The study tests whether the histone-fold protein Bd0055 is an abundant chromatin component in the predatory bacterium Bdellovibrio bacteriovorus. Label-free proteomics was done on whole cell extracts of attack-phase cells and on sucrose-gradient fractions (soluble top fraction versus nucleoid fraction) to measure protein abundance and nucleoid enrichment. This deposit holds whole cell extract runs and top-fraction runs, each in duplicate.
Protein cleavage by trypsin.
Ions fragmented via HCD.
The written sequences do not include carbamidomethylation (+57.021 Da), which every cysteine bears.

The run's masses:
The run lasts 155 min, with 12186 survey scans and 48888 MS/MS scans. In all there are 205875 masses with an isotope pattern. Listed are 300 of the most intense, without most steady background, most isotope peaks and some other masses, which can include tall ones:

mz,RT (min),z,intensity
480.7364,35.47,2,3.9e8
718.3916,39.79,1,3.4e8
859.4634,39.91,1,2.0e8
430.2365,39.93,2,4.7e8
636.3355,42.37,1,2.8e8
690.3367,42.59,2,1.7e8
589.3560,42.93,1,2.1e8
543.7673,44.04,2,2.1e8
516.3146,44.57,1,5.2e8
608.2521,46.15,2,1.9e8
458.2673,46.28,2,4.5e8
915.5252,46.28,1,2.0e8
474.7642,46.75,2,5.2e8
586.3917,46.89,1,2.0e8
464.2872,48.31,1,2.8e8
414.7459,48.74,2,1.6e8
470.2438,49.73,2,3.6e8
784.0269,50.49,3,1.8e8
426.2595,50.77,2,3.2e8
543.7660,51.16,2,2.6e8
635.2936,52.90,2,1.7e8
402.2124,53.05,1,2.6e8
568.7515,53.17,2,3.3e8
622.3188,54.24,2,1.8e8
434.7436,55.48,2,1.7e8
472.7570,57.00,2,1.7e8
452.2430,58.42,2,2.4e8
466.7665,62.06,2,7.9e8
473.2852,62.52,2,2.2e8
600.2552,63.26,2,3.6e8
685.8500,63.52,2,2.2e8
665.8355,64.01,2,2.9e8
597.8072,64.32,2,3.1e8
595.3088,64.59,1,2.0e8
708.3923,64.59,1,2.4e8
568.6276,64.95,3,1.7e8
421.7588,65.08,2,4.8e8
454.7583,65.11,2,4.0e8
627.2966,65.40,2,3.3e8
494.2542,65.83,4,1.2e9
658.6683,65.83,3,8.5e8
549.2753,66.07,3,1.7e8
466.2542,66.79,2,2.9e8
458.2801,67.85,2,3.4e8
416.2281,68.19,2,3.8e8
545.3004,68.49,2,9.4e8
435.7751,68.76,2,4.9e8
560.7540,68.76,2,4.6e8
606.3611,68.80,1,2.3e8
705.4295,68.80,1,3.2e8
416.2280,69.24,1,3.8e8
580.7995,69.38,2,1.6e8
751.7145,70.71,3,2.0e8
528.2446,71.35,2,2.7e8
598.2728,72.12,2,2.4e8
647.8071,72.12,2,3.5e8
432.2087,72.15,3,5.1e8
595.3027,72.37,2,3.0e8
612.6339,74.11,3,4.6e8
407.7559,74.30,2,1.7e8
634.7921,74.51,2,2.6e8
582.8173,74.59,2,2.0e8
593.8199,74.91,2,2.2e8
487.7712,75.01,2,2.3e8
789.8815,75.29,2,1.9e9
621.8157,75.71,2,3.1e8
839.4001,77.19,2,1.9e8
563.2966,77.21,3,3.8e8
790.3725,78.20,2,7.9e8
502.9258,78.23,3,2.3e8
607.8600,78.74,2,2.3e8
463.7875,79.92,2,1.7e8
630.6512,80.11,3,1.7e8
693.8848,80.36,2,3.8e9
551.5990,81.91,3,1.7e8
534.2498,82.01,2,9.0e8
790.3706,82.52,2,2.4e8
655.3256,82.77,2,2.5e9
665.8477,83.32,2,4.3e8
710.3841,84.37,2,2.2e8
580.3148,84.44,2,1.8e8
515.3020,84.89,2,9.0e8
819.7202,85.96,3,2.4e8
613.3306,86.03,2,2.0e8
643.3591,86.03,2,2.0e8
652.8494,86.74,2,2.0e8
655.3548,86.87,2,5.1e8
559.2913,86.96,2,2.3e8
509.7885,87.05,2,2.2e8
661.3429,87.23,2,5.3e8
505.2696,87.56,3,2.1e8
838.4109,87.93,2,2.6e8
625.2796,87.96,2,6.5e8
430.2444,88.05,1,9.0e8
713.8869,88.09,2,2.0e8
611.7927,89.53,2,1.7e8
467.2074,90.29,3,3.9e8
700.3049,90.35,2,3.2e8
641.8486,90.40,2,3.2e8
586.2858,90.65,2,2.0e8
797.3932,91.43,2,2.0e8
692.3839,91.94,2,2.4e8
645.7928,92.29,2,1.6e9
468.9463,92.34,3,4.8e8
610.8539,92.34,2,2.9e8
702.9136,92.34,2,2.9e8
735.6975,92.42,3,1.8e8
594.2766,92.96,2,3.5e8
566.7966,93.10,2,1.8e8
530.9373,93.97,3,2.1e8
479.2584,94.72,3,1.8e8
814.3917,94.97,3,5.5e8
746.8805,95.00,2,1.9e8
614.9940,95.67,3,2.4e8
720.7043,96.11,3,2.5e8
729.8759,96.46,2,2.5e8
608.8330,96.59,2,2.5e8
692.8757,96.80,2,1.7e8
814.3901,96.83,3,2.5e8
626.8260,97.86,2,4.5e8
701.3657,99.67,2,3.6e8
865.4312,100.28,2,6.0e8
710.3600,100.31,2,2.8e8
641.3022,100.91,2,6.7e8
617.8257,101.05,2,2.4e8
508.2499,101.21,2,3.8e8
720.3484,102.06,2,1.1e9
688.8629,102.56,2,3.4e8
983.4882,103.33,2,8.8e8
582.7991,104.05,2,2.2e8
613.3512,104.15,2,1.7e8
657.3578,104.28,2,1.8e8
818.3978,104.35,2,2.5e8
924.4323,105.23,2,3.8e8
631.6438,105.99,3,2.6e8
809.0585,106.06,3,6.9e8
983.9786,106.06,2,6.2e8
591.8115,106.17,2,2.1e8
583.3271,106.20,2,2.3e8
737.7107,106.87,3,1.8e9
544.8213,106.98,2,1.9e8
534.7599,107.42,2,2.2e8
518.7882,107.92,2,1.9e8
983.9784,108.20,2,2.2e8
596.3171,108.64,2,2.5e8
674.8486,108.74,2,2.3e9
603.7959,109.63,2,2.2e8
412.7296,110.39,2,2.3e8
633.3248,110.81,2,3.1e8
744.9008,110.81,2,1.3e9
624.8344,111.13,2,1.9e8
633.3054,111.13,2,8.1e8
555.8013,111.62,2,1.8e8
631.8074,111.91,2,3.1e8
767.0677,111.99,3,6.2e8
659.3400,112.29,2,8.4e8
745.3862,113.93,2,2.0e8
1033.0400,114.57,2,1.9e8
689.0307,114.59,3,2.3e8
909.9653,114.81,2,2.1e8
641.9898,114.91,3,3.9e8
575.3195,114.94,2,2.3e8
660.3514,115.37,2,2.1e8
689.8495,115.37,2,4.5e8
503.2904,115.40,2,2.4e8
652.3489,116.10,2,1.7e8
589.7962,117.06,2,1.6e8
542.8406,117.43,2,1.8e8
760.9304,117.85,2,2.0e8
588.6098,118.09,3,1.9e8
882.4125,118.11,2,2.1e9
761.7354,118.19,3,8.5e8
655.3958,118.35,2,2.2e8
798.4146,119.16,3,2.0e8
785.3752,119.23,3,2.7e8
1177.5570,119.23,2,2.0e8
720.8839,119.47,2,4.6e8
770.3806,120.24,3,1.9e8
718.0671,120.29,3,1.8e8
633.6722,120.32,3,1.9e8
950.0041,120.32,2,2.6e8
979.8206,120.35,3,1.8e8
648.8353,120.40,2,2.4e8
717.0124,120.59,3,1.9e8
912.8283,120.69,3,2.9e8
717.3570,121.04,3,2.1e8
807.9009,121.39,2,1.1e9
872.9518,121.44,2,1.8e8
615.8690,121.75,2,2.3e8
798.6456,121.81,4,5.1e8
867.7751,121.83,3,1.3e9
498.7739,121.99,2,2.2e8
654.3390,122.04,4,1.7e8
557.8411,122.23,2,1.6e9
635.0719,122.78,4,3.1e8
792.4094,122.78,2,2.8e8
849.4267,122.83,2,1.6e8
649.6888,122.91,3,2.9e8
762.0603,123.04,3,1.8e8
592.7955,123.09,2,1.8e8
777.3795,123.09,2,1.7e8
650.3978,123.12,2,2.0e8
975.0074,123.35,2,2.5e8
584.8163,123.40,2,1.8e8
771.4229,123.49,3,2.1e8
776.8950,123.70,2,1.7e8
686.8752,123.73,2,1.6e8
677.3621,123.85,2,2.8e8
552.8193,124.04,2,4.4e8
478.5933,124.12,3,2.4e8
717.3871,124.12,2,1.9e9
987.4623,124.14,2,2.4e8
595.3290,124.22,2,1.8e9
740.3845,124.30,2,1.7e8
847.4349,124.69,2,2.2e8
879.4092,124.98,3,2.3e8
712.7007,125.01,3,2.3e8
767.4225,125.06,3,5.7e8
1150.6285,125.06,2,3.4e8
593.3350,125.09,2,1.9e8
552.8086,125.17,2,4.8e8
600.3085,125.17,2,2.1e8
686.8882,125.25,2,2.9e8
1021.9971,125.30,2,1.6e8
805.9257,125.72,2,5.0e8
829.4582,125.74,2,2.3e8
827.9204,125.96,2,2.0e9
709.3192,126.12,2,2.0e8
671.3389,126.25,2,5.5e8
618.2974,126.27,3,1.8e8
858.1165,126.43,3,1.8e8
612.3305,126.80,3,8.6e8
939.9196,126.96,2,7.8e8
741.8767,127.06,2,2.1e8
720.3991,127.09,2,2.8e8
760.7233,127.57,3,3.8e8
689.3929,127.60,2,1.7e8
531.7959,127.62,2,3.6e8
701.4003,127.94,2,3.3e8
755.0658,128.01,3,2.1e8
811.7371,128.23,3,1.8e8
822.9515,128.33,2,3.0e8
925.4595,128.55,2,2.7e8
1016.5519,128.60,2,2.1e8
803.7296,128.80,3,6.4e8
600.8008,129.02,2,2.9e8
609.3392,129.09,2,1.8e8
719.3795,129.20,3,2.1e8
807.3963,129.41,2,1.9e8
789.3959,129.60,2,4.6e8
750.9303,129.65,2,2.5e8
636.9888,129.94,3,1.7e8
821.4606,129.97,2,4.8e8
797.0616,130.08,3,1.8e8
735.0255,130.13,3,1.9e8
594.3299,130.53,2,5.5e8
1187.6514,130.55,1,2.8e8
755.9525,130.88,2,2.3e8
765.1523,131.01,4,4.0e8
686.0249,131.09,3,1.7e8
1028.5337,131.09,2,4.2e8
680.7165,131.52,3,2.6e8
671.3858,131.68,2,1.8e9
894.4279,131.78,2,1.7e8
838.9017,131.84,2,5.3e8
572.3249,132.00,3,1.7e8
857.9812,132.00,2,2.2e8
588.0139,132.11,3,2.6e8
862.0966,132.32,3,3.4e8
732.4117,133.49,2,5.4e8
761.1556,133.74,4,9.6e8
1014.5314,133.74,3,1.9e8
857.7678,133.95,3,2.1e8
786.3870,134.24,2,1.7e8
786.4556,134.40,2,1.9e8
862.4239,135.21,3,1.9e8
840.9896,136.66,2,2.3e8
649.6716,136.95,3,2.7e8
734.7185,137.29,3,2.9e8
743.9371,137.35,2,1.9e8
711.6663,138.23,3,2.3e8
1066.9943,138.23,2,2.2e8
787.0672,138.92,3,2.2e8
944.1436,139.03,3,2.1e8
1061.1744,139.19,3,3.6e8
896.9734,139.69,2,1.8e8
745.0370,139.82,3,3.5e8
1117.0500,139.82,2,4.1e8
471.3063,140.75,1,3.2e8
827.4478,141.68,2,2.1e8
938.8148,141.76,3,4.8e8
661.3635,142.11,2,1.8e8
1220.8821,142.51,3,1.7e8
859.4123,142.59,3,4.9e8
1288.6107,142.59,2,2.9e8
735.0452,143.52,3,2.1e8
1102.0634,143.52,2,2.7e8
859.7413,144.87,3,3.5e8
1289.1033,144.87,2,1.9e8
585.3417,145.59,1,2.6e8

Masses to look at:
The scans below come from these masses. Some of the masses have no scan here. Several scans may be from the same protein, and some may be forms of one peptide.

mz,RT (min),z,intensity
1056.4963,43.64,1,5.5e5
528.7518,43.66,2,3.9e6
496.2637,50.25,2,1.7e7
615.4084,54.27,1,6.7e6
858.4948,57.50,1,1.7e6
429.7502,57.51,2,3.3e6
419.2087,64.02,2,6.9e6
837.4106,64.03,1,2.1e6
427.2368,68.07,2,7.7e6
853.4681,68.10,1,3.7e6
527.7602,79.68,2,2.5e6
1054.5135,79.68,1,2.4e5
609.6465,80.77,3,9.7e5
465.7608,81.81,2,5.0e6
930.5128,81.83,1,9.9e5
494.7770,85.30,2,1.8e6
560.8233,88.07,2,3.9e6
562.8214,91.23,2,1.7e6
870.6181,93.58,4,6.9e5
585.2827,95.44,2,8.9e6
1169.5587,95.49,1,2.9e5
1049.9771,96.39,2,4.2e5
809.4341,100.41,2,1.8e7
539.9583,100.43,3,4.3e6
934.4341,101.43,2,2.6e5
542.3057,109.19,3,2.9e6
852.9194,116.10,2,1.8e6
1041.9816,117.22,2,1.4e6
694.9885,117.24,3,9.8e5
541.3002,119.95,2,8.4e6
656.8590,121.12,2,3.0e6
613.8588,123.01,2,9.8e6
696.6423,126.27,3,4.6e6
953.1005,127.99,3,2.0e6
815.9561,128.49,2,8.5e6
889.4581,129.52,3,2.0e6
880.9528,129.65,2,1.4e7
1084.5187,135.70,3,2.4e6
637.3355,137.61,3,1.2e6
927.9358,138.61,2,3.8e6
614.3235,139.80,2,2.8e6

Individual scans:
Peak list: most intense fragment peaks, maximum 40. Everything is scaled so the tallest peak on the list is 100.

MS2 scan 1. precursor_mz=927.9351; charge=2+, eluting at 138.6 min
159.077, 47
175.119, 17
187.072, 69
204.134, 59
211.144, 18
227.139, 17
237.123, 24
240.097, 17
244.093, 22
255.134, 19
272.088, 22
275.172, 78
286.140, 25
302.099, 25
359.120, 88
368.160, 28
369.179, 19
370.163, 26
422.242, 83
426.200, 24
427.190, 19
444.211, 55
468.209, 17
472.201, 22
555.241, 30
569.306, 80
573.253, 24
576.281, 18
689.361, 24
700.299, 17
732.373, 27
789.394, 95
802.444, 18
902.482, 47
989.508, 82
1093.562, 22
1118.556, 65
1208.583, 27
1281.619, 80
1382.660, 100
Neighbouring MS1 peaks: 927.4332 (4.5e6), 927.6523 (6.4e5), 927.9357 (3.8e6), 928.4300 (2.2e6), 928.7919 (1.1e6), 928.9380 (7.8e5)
Sequences that fit: none found

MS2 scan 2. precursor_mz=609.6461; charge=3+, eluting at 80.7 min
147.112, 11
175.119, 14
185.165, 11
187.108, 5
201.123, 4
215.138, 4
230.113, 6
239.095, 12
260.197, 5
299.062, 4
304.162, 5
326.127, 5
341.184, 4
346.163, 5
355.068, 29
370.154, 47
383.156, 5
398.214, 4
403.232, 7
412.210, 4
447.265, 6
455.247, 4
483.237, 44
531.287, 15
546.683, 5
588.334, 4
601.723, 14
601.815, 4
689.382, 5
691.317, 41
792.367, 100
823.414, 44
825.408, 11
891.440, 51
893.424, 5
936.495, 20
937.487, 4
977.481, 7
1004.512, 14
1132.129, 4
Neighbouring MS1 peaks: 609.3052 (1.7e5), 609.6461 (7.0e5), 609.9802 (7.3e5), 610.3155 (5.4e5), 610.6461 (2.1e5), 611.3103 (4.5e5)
Sequences that fit:
1) MTHIPSGVIVTCQVER	0.99
Peak labels:
y1 +R: 175.119
y2 +E: 304.162
y3 +V: 403.232
y4 +Q: 531.287
y5 +C: 691.317
y5^2+: 346.163
y6 +T: 792.367
y7 +V: 891.440
y8 +I: 1004.512
b3 +MTH: 370.154
b4 +I: 483.237
b8: 823.414
b8^2+: 412.210
b9 +I: 936.495
int(VT): 201.123
int(PSGV): 341.184

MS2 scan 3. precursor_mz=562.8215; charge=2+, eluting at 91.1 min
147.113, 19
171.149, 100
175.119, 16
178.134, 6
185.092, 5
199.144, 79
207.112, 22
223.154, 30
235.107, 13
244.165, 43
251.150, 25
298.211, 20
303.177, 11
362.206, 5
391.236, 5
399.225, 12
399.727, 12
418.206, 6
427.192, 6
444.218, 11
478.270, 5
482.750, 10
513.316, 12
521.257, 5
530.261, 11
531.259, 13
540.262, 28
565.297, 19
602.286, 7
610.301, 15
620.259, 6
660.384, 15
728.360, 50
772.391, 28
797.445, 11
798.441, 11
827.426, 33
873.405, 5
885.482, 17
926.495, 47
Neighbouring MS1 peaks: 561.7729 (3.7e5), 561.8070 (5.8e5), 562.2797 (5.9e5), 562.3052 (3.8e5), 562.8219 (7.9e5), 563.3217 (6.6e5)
Sequences that fit:
1) VVVVYSSFPK	0.99
Peak labels:
y1 +K: 147.113
y2 +P: 244.165
y3 +F: 391.236
y4 +S: 478.270
y5 +S: 565.297
y6 +Y: 728.360
y7 +V: 827.426
y8 +V: 926.495
b2 +VV: 199.144
b3 +V: 298.211
a2: 171.149
int(SF-28): 207.112
int(SF): 235.107
int(VVY): 362.206

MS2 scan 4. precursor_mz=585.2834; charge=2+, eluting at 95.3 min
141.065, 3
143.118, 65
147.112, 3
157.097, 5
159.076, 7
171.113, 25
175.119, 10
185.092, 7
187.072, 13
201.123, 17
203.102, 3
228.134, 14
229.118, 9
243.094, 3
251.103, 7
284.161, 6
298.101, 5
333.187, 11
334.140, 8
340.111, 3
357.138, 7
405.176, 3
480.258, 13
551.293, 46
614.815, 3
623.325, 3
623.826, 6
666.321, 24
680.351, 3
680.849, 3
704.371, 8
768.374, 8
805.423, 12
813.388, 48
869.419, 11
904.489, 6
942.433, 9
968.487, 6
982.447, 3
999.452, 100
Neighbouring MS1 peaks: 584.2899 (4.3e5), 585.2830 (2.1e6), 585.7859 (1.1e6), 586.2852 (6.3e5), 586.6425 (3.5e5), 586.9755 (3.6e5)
Sequences that fit:
1) AVGEFDAFASR	0.99
Peak labels:
y1 +R: 175.119
y3 +AS: 333.187
y4 +F: 480.258
y5 +A: 551.293
y6 +D: 666.321
y7 +F: 813.388
y8 +E: 942.433
y9 +G: 999.452
b2 +AV: 171.113
b3 +G: 228.134
a2: 143.118
int(AS-18): 141.065
int(VG): 157.097
int(AS): 159.076
int(GE): 187.072
int(GEF): 334.140
int(DAFA): 405.176

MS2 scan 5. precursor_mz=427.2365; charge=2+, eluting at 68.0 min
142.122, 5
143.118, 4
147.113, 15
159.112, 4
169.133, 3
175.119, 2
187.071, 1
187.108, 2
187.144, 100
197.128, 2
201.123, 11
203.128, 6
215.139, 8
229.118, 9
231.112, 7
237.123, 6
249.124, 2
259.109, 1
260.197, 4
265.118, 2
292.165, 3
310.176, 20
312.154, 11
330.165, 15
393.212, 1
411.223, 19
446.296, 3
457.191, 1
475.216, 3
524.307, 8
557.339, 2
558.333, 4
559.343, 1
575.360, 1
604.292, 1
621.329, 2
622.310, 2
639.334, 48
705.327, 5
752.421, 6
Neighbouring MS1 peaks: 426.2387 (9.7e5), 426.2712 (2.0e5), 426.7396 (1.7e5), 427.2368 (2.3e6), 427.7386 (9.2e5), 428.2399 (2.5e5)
Sequences that fit:
1) TIDITYK	0.99
Peak labels:
y1 +K: 147.113
y2 +Y: 310.176
y3 +T: 411.223
y4 +I: 524.307
y5 +D: 639.334
y6 +I: 752.421
b2 +TI: 215.139
b3 +D: 330.165
y2-18: 292.165
y3-18: 393.212
y5-18: 621.329
y5-17: 622.310
b2-18: 197.128
b3-18: 312.154
a2: 187.144
int(ID-28): 201.123
int(ID): 229.118
int(TY-28): 237.123
int(TY): 265.118

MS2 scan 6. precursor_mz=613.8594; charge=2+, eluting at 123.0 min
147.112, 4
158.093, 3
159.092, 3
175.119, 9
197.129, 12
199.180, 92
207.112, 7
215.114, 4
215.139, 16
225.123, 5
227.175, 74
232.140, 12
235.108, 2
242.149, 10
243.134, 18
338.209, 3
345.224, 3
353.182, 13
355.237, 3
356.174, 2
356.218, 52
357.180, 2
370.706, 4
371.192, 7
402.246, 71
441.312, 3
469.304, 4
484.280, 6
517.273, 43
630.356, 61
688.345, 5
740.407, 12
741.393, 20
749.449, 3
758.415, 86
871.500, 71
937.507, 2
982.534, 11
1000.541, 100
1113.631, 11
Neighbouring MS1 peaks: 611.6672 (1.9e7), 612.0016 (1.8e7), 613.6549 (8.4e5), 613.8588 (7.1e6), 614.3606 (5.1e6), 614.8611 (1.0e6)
Sequences that fit:
1) LLEIQLDGLGR	0.99
Peak labels:
y1 +R: 175.119
y2 +G: 232.140
y3 +L: 345.224
y4 +G: 402.246
y5 +D: 517.273
y6 +L: 630.356
y7 +Q: 758.415
y8 +I: 871.500
y9 +E: 1000.541
y10 +L: 1113.631
b2 +LL: 227.175
b3 +E: 356.218
b4 +I: 469.304
y1-17: 158.093
y2-17: 215.114
y7-18: 740.407
y7-17: 741.393
y7-18^2+: 370.706
y9-18: 982.534
b3-18: 338.209
a2: 199.180
int(LE-28): 215.139
int(LE-18): 225.123
int(IQ): 242.149
int(LE): 243.134
int(EIQ-18): 353.182
int(IQL): 355.237
int(EIQ): 371.192
int(LEIQ): 484.280

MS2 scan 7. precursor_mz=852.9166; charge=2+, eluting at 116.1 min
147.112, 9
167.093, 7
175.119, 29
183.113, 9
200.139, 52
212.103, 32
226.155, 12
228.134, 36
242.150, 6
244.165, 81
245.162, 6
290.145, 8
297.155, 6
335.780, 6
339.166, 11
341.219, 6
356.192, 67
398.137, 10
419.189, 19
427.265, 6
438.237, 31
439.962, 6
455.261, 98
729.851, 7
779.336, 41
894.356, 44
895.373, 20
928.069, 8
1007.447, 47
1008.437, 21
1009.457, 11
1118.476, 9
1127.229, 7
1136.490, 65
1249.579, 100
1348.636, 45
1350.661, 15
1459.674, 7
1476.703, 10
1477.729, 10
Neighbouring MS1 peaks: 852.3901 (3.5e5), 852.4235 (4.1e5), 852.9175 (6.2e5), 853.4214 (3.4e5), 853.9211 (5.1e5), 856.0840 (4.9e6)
Sequences that fit:
1) NLQVLELDCTVEDR picked at isotope +1	0.50
2) NIQVLELDCTVEDR picked at isotope +1	0.50
Mass alone cannot separate the I and L versions.
Peak labels under the best match:
y1 +R: 175.119
y2 +D: 290.145
y3 +E: 419.189
y6 +CTV: 779.336
y7 +D: 894.356
y8 +L: 1007.447
y9 +E: 1136.490
y10 +L: 1249.579
y11 +V: 1348.636
y12 +Q: 1476.703
b2 +NL: 228.134
b3 +Q: 356.192
b4 +V: 455.261
y9-18: 1118.476
y12-17: 1459.674
y12-18^2+: 729.851
b3-17: 339.166
b4-17: 438.237
a2: 200.139
a4: 427.265
int(LQ): 242.150
int(LQV): 341.219

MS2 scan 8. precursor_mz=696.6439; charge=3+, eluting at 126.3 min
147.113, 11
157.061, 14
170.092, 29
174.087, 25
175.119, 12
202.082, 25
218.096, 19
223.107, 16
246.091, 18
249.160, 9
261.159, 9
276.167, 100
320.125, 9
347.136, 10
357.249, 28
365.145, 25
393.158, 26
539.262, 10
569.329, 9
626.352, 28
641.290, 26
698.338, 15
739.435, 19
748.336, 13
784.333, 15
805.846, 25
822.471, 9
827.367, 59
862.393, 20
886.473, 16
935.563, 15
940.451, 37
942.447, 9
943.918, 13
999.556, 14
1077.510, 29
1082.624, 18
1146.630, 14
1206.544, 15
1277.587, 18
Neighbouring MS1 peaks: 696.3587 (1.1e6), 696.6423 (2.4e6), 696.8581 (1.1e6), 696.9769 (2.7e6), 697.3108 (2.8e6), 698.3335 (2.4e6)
Sequences that fit:
1) NSYLDSMAEHLWSYDTR	0.99
Peak labels:
y1 +R: 175.119
y2 +T: 276.167
y5 +SYD: 641.290
y6 +W: 827.367
y7 +L: 940.451
y8 +H: 1077.510
y8^2+: 539.262
y9 +E: 1206.544
y10 +A: 1277.587
y12^2+ +SM: 748.336
y13^2+ +D: 805.846
y14^2+ +L: 862.393
y15^2+ +Y: 943.918
b2 +NS: 202.082
b3 +Y: 365.145
b3-18: 347.136
a2: 174.087

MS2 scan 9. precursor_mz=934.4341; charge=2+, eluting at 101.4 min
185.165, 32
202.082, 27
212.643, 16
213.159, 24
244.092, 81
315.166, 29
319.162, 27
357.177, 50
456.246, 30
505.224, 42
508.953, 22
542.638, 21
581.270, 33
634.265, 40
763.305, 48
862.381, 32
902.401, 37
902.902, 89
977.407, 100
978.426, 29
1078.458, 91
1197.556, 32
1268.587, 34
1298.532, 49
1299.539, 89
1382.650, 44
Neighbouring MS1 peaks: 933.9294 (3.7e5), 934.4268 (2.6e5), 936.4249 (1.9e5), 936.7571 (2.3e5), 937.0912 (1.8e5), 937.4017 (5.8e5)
Sequences that fit: no confident match

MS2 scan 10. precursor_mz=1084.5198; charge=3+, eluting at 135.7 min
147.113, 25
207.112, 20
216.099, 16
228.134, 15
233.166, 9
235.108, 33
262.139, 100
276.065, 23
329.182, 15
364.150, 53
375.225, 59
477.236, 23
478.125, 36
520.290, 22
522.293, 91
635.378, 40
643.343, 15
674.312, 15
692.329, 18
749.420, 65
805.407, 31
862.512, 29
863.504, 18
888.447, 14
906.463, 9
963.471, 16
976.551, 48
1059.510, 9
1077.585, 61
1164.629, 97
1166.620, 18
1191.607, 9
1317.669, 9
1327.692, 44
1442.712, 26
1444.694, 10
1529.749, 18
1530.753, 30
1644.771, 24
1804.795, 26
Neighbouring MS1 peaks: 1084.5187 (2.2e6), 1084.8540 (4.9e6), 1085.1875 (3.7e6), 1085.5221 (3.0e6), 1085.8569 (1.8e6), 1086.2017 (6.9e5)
Sequences that fit:
1) YAELSQLTGGGIGSICDSDYSTNLNLFIDK	0.99
Peak labels:
y1 +K: 147.113
y2 +D: 262.139
y3 +I: 375.225
y4 +F: 522.293
y5 +L: 635.378
y6 +N: 749.420
y7 +L: 862.512
y8 +N: 976.551
y9 +T: 1077.585
y10 +S: 1164.629
y11 +Y: 1327.692
y12 +D: 1442.712
y13 +S: 1529.749
y14 +D: 1644.771
y15 +C: 1804.795
y27^2+: 1444.694
b2 +YA: 235.108
b3 +E: 364.150
b4 +L: 477.236
b6 +SQ: 692.329
b7 +L: 805.407
b8 +T: 906.463
b9 +G: 963.471
b6-18: 674.312
b8-18: 888.447
b11-18: 1059.510
a2: 207.112
int(SQ): 216.099
int(NL): 228.134
int(CD): 276.065
int(LSQ): 329.182
int(CDSD): 478.125
y13 isotope: 1530.753

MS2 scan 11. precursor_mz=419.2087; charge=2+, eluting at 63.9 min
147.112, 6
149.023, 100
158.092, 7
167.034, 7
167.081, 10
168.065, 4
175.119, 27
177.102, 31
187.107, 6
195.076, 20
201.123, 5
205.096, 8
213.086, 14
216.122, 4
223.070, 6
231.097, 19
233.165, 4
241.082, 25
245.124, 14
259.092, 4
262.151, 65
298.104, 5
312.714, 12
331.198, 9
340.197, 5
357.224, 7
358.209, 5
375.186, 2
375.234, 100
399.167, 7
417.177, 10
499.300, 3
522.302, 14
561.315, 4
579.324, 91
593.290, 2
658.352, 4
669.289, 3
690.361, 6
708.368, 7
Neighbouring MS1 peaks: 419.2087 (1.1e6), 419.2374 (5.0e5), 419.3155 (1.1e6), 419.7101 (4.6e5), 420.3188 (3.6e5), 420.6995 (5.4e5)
Sequences that fit:
1) EEGFLSR	0.99
Peak labels:
y1 +R: 175.119
y2 +S: 262.151
y3 +L: 375.234
y4 +F: 522.302
y5 +G: 579.324
y6 +E: 708.368
b2 +EE: 259.092
y1-17: 158.092
y2-17: 245.124
y3-18: 357.224
y3-17: 358.209
y5-18: 561.315
y6-18: 690.361
b2-18: 241.082
b3-18: 298.104
a2: 231.097
int(GF-28): 177.102
int(LS): 201.123
int(GF): 205.096

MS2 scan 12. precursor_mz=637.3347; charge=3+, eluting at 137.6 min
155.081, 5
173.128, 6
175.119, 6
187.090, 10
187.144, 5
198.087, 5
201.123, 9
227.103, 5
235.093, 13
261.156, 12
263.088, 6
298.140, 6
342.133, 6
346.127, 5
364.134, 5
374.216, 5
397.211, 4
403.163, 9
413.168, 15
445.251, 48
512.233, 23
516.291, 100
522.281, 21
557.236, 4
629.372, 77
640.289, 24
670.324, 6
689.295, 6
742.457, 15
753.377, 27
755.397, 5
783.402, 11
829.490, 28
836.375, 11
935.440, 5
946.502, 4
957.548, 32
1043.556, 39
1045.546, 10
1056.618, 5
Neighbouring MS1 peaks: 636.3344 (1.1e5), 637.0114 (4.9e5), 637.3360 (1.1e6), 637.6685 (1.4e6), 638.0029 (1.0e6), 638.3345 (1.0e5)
Sequences that fit:
1) MMTIETFVGASLLAAQAR	0.99
Peak labels:
y1 +R: 175.119
y3 +QA: 374.216
y4 +A: 445.251
y5 +A: 516.291
y6 +L: 629.372
y7 +L: 742.457
y8 +S: 829.490
y10 +GA: 957.548
y11 +V: 1056.618
b2 +MM: 263.088
b3 +T: 364.134
b3-18: 346.127
b6-18: 689.295
b7-18: 836.375
b8-18: 935.440
a2: 235.093
int(SL-28): 173.128
int(SL): 201.123

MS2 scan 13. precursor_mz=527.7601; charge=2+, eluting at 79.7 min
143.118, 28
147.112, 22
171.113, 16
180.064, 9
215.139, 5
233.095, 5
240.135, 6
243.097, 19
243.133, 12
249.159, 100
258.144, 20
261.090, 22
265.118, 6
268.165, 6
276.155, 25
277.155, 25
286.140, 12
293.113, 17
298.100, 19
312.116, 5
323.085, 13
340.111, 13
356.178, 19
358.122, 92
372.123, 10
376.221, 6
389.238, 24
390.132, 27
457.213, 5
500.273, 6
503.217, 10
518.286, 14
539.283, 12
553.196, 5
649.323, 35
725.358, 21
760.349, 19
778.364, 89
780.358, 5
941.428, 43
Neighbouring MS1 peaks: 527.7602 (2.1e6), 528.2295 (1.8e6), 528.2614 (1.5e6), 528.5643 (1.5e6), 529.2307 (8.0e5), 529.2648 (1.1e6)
Sequences that fit:
1) LYEMEIEK	0.99
Peak labels:
y1 +K: 147.112
y2 +E: 276.155
y3 +I: 389.238
y4 +E: 518.286
y5 +M: 649.323
y6 +E: 778.364
y7 +Y: 941.428
b2 +LY: 277.155
y2-18: 258.144
y4-18: 500.273
y6-18: 760.349
a2: 249.159
int(EI-28): 215.139
int(EM-28): 233.095
int(EI): 243.133
int(EM): 261.090
int(YE-28): 265.118
int(YE): 293.113
int(EME-18): 372.123
int(EME): 390.132
int(EMEI): 503.217
int(YEME): 553.196

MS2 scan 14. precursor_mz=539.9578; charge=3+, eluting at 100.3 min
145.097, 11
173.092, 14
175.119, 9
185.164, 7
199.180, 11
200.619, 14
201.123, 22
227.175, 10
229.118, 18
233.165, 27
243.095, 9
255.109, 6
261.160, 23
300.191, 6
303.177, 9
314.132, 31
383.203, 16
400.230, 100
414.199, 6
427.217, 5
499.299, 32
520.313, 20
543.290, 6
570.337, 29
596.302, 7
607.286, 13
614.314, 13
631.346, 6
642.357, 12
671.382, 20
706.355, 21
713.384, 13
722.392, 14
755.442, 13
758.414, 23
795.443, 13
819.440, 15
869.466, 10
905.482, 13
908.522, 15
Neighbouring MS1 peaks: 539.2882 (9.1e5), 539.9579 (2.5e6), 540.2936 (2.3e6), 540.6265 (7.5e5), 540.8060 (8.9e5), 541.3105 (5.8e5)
Sequences that fit:
1) VEGQSIVFSTAVPAGR	0.99
Peak labels:
y1 +R: 175.119
y3 +AG: 303.177
y4 +P: 400.230
y4^2+: 200.619
y5 +V: 499.299
y6 +A: 570.337
y7 +T: 671.382
y8 +S: 758.414
y9 +F: 905.482
b2 +VE: 229.118
b4 +GQ: 414.199
b6 +SI: 614.314
b7 +V: 713.384
y4-17: 383.203
b6-18: 596.302
a2: 201.123
int(TA-28): 145.097
int(TA): 173.092
int(SIV): 300.191

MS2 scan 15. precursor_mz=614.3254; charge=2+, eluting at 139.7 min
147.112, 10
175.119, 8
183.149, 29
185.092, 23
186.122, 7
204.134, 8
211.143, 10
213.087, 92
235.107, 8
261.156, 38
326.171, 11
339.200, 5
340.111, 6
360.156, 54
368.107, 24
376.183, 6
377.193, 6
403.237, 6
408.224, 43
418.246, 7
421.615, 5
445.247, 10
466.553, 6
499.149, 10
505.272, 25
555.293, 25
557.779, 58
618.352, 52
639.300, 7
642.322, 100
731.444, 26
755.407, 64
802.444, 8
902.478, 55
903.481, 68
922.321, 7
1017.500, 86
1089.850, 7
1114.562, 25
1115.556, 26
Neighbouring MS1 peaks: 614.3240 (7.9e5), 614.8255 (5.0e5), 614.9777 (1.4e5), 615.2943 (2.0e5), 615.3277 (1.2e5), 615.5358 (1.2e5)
Sequences that fit:
1) LPDFLSFFGGK	0.99
Peak labels:
y1 +K: 147.112
y2 +G: 204.134
y3 +G: 261.156
y4 +F: 408.224
y5 +F: 555.293
y6 +S: 642.322
y7 +L: 755.407
y8 +F: 902.478
y9 +D: 1017.500
y10 +P: 1114.562
y10^2+: 557.779
b2 +LP: 211.143
b3 +D: 326.171
y2-18: 186.122
a2: 183.149
int(PD-28): 185.092
int(PD): 213.087
int(SF): 235.107
int(PDF): 360.156
int(DFL): 376.183
y10 isotope: 1115.556

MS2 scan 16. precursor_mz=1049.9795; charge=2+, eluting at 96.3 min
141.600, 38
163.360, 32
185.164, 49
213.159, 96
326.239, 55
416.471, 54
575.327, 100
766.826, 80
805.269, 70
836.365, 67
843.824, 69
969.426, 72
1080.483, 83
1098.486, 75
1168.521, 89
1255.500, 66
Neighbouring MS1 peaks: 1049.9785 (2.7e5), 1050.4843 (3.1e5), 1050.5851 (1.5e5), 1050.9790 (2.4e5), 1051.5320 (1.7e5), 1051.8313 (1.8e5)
Sequences that fit:
1) VLLEM(+15.99)AEEAQDEGSFSEAK	0.60
Peak labels:
y9: 969.426
y11 +AQ: 1168.521
b2 +VL: 213.159
b3 +L: 326.239
y8-18: 836.365
a2: 185.164

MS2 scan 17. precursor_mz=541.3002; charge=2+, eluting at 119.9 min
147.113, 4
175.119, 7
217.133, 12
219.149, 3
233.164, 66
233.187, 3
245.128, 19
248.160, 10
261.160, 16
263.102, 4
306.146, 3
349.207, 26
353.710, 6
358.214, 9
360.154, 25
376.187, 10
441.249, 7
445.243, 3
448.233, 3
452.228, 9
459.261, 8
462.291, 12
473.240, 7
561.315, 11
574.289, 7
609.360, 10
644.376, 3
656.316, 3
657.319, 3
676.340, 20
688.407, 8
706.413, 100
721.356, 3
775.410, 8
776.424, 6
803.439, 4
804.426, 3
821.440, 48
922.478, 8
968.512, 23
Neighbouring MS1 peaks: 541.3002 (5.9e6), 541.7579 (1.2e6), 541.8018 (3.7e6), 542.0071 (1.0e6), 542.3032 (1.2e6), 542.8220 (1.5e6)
Sequences that fit:
1) IFDPFLTTK	0.99
Peak labels:
y1 +K: 147.113
y2 +T: 248.160
y3 +T: 349.207
y4 +L: 462.291
y5 +F: 609.360
y6 +P: 706.413
y6^2+: 353.710
y7 +D: 821.440
y8 +F: 968.512
b2 +IF: 261.160
b3 +D: 376.187
b4 +P: 473.240
y6-18: 688.407
a2: 233.164
a4: 445.243
int(PF-28): 217.133
int(PF): 245.128
int(FD): 263.102
int(PFL): 358.214
int(FDP): 360.154
int(PFLT): 459.261

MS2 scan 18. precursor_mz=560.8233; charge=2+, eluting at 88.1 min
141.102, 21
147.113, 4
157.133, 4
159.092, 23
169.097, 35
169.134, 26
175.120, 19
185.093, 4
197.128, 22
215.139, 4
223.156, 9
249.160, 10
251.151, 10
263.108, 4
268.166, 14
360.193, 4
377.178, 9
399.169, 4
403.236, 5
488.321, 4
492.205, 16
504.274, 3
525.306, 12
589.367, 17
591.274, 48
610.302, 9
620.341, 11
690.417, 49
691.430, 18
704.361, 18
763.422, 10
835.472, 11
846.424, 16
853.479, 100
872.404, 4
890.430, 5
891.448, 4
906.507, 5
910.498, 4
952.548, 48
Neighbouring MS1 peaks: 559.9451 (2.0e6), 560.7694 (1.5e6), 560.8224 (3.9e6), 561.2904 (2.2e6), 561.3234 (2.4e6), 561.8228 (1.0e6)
Sequences that fit:
1) APVYTTSLLR	0.99
Peak labels:
y1 +R: 175.120
y4 +SLL: 488.321
y5 +T: 589.367
y6 +T: 690.417
y7 +Y: 853.479
y8 +V: 952.548
y9^2+ +P: 525.306
b2 +AP: 169.097
b3 +V: 268.166
y7-18: 835.472
a2: 141.102
int(PV-28): 169.134
int(PV): 197.128
int(PVY): 360.193

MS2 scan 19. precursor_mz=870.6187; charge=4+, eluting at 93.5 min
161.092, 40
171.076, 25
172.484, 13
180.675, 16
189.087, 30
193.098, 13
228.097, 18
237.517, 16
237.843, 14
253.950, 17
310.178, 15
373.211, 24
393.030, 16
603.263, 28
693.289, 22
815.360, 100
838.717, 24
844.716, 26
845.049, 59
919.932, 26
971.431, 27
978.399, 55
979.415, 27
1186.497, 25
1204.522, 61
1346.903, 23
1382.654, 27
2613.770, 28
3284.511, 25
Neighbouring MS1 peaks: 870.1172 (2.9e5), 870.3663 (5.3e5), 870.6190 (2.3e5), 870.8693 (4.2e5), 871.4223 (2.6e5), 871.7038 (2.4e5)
Sequences that fit: none found

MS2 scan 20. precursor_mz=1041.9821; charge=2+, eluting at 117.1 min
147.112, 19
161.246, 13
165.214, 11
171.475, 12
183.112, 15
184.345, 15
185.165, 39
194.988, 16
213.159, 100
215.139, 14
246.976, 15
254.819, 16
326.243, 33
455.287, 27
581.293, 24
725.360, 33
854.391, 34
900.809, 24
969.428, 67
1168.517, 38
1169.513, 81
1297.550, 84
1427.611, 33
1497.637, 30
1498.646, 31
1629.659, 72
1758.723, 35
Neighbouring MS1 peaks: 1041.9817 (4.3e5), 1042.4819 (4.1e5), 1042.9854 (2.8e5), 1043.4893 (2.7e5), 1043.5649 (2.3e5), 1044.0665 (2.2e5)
Sequences that fit:
1) VLLEMAEEAQDEGSFSEAK	0.99
Peak labels:
y1 +K: 147.112
y5: 581.293
y7 +GS: 725.360
y8 +E: 854.391
y9 +D: 969.428
y11 +AQ: 1168.517
y12 +E: 1297.550
y14 +AE: 1497.637
b2 +VL: 213.159
b3 +L: 326.243
b4 +E: 455.287
a2: 185.165
y14 isotope: 1498.646

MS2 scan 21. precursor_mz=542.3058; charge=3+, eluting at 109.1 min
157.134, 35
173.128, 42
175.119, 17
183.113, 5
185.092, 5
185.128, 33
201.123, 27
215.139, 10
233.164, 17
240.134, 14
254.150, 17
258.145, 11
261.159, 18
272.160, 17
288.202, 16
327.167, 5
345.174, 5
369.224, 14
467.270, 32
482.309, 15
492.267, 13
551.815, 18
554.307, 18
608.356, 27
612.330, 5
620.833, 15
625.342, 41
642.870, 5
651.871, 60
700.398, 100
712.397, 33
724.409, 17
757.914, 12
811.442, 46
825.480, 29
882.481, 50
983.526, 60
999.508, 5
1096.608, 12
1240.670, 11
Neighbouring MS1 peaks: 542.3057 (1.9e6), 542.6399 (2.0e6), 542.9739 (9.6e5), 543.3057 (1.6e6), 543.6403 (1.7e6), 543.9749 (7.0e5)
Sequences that fit:
1) LASLGSLTASVAHEIR	0.99
Peak labels:
y1 +R: 175.119
y2 +I: 288.202
y4 +HE: 554.307
y5 +A: 625.342
y6 +V: 724.409
y7 +S: 811.442
y8 +A: 882.481
y9 +T: 983.526
y9^2+: 492.267
y10 +L: 1096.608
y12 +GS: 1240.670
y12^2+: 620.833
b2 +LA: 185.128
b3 +S: 272.160
b3-18: 254.150
a2: 157.134
int(SL-28): 173.128
int(SL-18): 183.113
int(SL): 201.123
int(LT): 215.139
int(SLG-18): 240.134
int(SLG): 258.145
int(SLGS): 345.174

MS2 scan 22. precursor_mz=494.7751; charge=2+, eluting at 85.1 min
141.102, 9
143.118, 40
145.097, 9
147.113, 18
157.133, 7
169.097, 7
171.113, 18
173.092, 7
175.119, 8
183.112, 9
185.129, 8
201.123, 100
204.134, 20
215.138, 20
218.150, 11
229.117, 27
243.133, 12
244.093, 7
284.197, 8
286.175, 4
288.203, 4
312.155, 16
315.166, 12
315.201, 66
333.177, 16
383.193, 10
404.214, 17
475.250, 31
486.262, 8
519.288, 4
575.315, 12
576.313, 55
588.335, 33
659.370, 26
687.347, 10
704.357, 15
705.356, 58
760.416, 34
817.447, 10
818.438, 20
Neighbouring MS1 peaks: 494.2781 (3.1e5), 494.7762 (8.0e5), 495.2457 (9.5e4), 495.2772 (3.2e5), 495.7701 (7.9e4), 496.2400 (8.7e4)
Sequences that fit:
1) GLIEGGFPAK	0.99
Peak labels:
y1 +K: 147.113
y2 +A: 218.150
y3 +P: 315.201
y5 +GF: 519.288
y6 +G: 576.313
y7 +E: 705.356
y8 +I: 818.438
b2 +GL: 171.113
b3 +I: 284.197
y2-17: 201.123
y7-18: 687.347
a2: 143.118
p-17^2+: 486.262
int(PA-28): 141.102
int(PA): 169.097
int(IE-28): 215.138
int(IE): 243.133
int(EGG): 244.093

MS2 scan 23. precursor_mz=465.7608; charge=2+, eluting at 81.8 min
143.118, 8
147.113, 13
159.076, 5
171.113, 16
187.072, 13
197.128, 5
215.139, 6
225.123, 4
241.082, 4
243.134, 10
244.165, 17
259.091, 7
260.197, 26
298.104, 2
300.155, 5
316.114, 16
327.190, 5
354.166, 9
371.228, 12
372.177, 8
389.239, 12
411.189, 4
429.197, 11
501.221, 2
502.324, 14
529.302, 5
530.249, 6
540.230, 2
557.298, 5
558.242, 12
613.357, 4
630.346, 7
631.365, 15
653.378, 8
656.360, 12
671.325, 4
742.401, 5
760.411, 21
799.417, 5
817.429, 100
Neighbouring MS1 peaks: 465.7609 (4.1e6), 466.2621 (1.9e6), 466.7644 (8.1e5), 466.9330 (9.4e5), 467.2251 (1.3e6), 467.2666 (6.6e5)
Sequences that fit:
1) LGEELELK	0.99
Peak labels:
y1 +K: 147.113
y2 +L: 260.197
y3 +E: 389.239
y4 +L: 502.324
y5 +E: 631.365
y6 +E: 760.411
y7 +G: 817.429
b2 +LG: 171.113
b3 +E: 300.155
b4 +E: 429.197
b6 +LE: 671.325
y3-18: 371.228
y5-18: 613.357
y6-18: 742.401
y7-18: 799.417
b4-18: 411.189
a2: 143.118
int(GE-28): 159.076
int(GE): 187.072
int(EL-28): 215.139
int(EL-18): 225.123
int(EE-18): 241.082
int(EL): 243.134
int(EE): 259.091
int(GEE-18): 298.104
int(GEE): 316.114
int(EEL-18): 354.166
int(EEL): 372.177
int(EELE): 501.221

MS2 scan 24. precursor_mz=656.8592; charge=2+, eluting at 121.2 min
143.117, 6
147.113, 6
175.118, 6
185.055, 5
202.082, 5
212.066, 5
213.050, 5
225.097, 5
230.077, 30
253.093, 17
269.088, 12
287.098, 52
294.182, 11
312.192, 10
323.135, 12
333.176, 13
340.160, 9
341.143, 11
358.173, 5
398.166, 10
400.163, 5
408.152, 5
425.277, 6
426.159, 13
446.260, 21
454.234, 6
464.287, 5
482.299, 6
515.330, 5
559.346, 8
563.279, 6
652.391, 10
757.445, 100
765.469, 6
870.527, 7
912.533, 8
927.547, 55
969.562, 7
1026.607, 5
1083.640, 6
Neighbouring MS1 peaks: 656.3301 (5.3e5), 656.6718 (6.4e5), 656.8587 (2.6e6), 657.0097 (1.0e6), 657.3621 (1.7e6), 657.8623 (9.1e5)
Sequences that fit:
1) DNGVGIPTILGEK	0.99
Peak labels:
y1 +K: 147.113
y3 +GE: 333.176
y4 +L: 446.260
y5 +I: 559.346
y7 +PT: 757.445
y8 +I: 870.527
y9 +G: 927.547
y11 +GV: 1083.640
b2 +DN: 230.077
b3 +G: 287.098
b2-18: 212.066
b2-17: 213.050
b3-18: 269.088
b5-17: 426.159
a2: 202.082
int(IPT-18): 294.182
int(IPT): 312.192
int(IPTI): 425.277
int(PTILG): 482.299
Probable co-eluting peptide: DHFSQDLGVGFIHQVLR (3+), giving y1 175.118, b2 253.093, b3 400.163, y4 515.330, y5 652.391, y6 765.469, y7 912.533, y8 969.562

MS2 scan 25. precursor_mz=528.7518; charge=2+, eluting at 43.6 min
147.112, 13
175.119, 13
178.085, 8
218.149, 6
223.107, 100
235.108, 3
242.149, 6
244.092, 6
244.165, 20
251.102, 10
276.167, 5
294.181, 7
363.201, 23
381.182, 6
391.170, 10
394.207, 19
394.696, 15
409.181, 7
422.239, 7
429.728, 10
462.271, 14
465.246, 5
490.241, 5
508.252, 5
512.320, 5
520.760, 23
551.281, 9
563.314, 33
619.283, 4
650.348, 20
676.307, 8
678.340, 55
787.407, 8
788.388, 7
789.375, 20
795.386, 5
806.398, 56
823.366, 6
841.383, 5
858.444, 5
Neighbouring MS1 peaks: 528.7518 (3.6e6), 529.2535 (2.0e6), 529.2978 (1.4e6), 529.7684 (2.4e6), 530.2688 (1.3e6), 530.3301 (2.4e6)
Sequences that fit:
1) SYQDTVSTR	0.99
Peak labels:
y1 +R: 175.119
y2 +T: 276.167
y3 +S: 363.201
y4 +V: 462.271
y5 +T: 563.314
y6 +D: 678.340
y7 +Q: 806.398
b2 +SY: 251.102
y7-18: 788.388
y7-17: 789.375
y7-18^2+: 394.696
a2: 223.107
int(QD): 244.092

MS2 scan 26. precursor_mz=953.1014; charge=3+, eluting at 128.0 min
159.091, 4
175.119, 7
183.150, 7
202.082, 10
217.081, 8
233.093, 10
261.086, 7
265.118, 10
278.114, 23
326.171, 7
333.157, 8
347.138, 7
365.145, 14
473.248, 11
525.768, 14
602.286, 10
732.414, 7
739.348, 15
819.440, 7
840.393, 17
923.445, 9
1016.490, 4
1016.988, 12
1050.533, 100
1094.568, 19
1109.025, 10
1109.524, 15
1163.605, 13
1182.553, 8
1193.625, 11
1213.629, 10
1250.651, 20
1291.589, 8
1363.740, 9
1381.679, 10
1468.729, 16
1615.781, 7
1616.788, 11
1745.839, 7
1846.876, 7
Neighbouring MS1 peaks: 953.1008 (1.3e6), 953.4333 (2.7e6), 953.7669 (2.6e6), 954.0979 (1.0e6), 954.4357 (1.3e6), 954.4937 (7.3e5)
Sequences that fit:
1) YNSEFGQWTEFSMSLPLTHERPNS	0.99
Peak labels:
y4: 473.248
y5 +E: 602.286
y6 +H: 739.348
y7 +T: 840.393
y9 +PL: 1050.533
y9^2+: 525.768
y10 +L: 1163.605
y11 +S: 1250.651
y12 +M: 1381.679
y13 +S: 1468.729
y14 +F: 1615.781
y16^2+ +TE: 923.445
y17^2+ +W: 1016.490
y19^2+ +GQ: 1109.025
y20^2+ +F: 1182.553
b2 +YN: 278.114
b3 +S: 365.145
y2-18: 202.082
b2-17: 261.086
b3-18: 347.138
int(SE): 217.081
int(FGQ): 333.157
imm. W: 159.091
y19^2+ isotope: 1109.524
y14 isotope: 1616.788

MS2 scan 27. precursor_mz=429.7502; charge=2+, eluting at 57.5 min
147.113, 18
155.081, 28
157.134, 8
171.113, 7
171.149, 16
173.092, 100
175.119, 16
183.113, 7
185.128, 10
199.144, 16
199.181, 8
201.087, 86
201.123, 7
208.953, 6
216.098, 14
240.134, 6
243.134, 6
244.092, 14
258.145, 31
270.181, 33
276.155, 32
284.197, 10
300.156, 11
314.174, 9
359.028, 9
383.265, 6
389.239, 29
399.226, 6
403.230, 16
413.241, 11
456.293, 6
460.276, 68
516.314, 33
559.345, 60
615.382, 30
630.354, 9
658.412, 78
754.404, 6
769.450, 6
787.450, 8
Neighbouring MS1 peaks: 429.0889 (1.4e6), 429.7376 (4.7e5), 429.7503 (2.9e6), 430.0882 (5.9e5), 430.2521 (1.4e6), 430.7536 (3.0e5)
Sequences that fit:
1) AEVVALEK	0.99
Peak labels:
y1 +K: 147.113
y2 +E: 276.155
y3 +L: 389.239
y4 +A: 460.276
y5 +V: 559.345
y6 +V: 658.412
y7 +E: 787.450
b2 +AE: 201.087
b3 +V: 300.156
b4 +V: 399.226
y2-18: 258.145
y7-18: 769.450
a2: 173.092
int(AL-28): 157.134
int(VA): 171.113
int(VV-28): 171.149
int(AL): 185.128
int(VV): 199.144
int(LE): 243.134
int(VVA): 270.181
int(VAL): 284.197
int(VVAL): 383.265
int(VALE): 413.241

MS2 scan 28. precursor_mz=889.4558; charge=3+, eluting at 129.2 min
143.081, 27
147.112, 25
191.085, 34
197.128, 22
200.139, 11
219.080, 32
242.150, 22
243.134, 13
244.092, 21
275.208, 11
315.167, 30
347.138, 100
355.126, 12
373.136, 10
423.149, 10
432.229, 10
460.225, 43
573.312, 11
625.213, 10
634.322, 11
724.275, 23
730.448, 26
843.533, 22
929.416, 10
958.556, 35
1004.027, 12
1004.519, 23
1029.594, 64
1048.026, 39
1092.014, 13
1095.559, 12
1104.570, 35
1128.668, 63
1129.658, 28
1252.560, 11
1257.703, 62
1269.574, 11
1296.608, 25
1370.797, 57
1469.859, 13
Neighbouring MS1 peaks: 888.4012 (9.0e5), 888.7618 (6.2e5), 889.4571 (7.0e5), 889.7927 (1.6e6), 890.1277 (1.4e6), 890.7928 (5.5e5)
Sequences that fit:
1) SMQILSGYDSDVLEVADINEIVKK	0.99
Peak labels:
y1 +K: 147.112
y2 +K: 275.208
y6: 730.448
y7 +I: 843.533
y8 +D: 958.556
y9 +A: 1029.594
y10 +V: 1128.668
y11 +E: 1257.703
y12 +L: 1370.797
y13 +V: 1469.859
y18^2+: 1004.027
b2 +SM: 219.080
b3 +Q: 347.138
b4 +I: 460.225
b5 +L: 573.312
y20-17^2+: 1095.559
a2: 191.085
a4: 432.229
int(QI): 242.150
int(LE): 243.134
int(NE): 244.092
int(SGYD): 423.149

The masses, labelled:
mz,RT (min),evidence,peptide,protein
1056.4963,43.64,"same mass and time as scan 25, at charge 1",SYQDTVSTR,histidine kinase (Q6MH15)
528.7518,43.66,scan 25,SYQDTVSTR,histidine kinase (Q6MH15)
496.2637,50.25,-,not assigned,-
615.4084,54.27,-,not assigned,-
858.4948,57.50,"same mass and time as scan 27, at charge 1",AEVVALEK,prfB
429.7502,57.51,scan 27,AEVVALEK,prfB
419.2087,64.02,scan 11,EEGFLSR,VWFA domain-containing protein (Q6MQ58)
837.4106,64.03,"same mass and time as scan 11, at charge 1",EEGFLSR,VWFA domain-containing protein (Q6MQ58)
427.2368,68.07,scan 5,TIDITYK,VWFA domain-containing protein (Q6MQ58)
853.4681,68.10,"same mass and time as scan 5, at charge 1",TIDITYK,VWFA domain-containing protein (Q6MQ58)
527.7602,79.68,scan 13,LYEMEIEK,prfB
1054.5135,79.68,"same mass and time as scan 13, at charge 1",LYEMEIEK,prfB
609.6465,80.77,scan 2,MTHIPSGVIVTCQVER,prfB
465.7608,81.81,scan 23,LGEELELK,prfB
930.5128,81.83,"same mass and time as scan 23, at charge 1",LGEELELK,prfB
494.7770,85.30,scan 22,GLIEGGFPAK,proC
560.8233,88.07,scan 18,APVYTTSLLR,histidine kinase (Q6MH15)
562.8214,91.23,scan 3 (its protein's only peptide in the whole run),VVVVYSSFPK,Uncharacterized protein (Q6MKS7) (rests on one peptide)
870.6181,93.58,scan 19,not assigned,-
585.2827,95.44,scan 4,AVGEFDAFASR,prfB
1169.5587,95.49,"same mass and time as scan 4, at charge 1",AVGEFDAFASR,prfB
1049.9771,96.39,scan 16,VLLEM(+15.99)AEEAQDEGSFSEAK (uncertain),"prfB, if the peptide is right"
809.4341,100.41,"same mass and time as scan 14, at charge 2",VEGQSIVFSTAVPAGR,VWFA domain-containing protein (Q6MQ58)
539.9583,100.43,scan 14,VEGQSIVFSTAVPAGR,VWFA domain-containing protein (Q6MQ58)
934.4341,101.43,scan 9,not assigned,-
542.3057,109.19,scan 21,LASLGSLTASVAHEIR,histidine kinase (Q6MH15)
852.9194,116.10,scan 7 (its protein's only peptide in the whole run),NLQVLELDCTVEDR picked at isotope +1 (I or L uncertain),Uncharacterized protein (Q6MKS7) (rests on one peptide)
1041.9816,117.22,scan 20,VLLEMAEEAQDEGSFSEAK,prfB
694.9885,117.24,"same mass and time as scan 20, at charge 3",VLLEMAEEAQDEGSFSEAK,prfB
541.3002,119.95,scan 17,IFDPFLTTK,histidine kinase (Q6MH15)
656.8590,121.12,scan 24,DNGVGIPTILGEK,histidine kinase (Q6MH15)
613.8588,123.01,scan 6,LLEIQLDGLGR,histidine kinase (Q6MH15)
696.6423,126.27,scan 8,NSYLDSMAEHLWSYDTR,histidine kinase (Q6MH15)
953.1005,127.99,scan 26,YNSEFGQWTEFSMSLPLTHERPNS,histidine kinase (Q6MH15)
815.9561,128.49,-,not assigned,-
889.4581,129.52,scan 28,SMQILSGYDSDVLEVADINEIVKK,histidine kinase (Q6MH15)
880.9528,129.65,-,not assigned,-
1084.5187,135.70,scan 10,YAELSQLTGGGIGSICDSDYSTNLNLFIDK,VWFA domain-containing protein (Q6MQ58)
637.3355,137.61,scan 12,MMTIETFVGASLLAAQAR,proC
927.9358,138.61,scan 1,not assigned,-
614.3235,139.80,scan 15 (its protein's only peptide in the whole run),LPDFLSFFGGK,nagE (rests on one peptide)

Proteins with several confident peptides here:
- Scans 2, 4, 13, 20, 23 and 27: 6 peptides of Peptide chain release factor 2 (prfB, Q6MMY2). These scans cover residues 14-24, 30-64, 211-226 and 243-250 of its 321 residues. Scan 16 may belong here too.
- Scans 3 and 7: 2 peptides of Uncharacterized protein (Bd2306, Q6MKS7). These scans cover residues 83-96 and 111-120 of its 165 residues.
- Scans 5, 10, 11 and 14: 4 peptides of VWFA domain-containing protein (Bd0625, Q6MQ58). These scans cover residues 304-333, 366-388 and 408-414 of its 423 residues.
- Scans 6, 8, 17, 18, 21, 24, 25, 26 and 28: 9 peptides of histidine kinase (Bd3750, Q6MH15). These scans cover residues 65-92, 282-297, 339-371, 392-401, 445-466 and 492-515 of its 515 residues.
- Scans 12 and 22: 2 peptides of Pyrroline-5-carboxylate reductase (proC, Q6MQK1). These scans cover residues 25-34 and 206-223 of its 275 residues.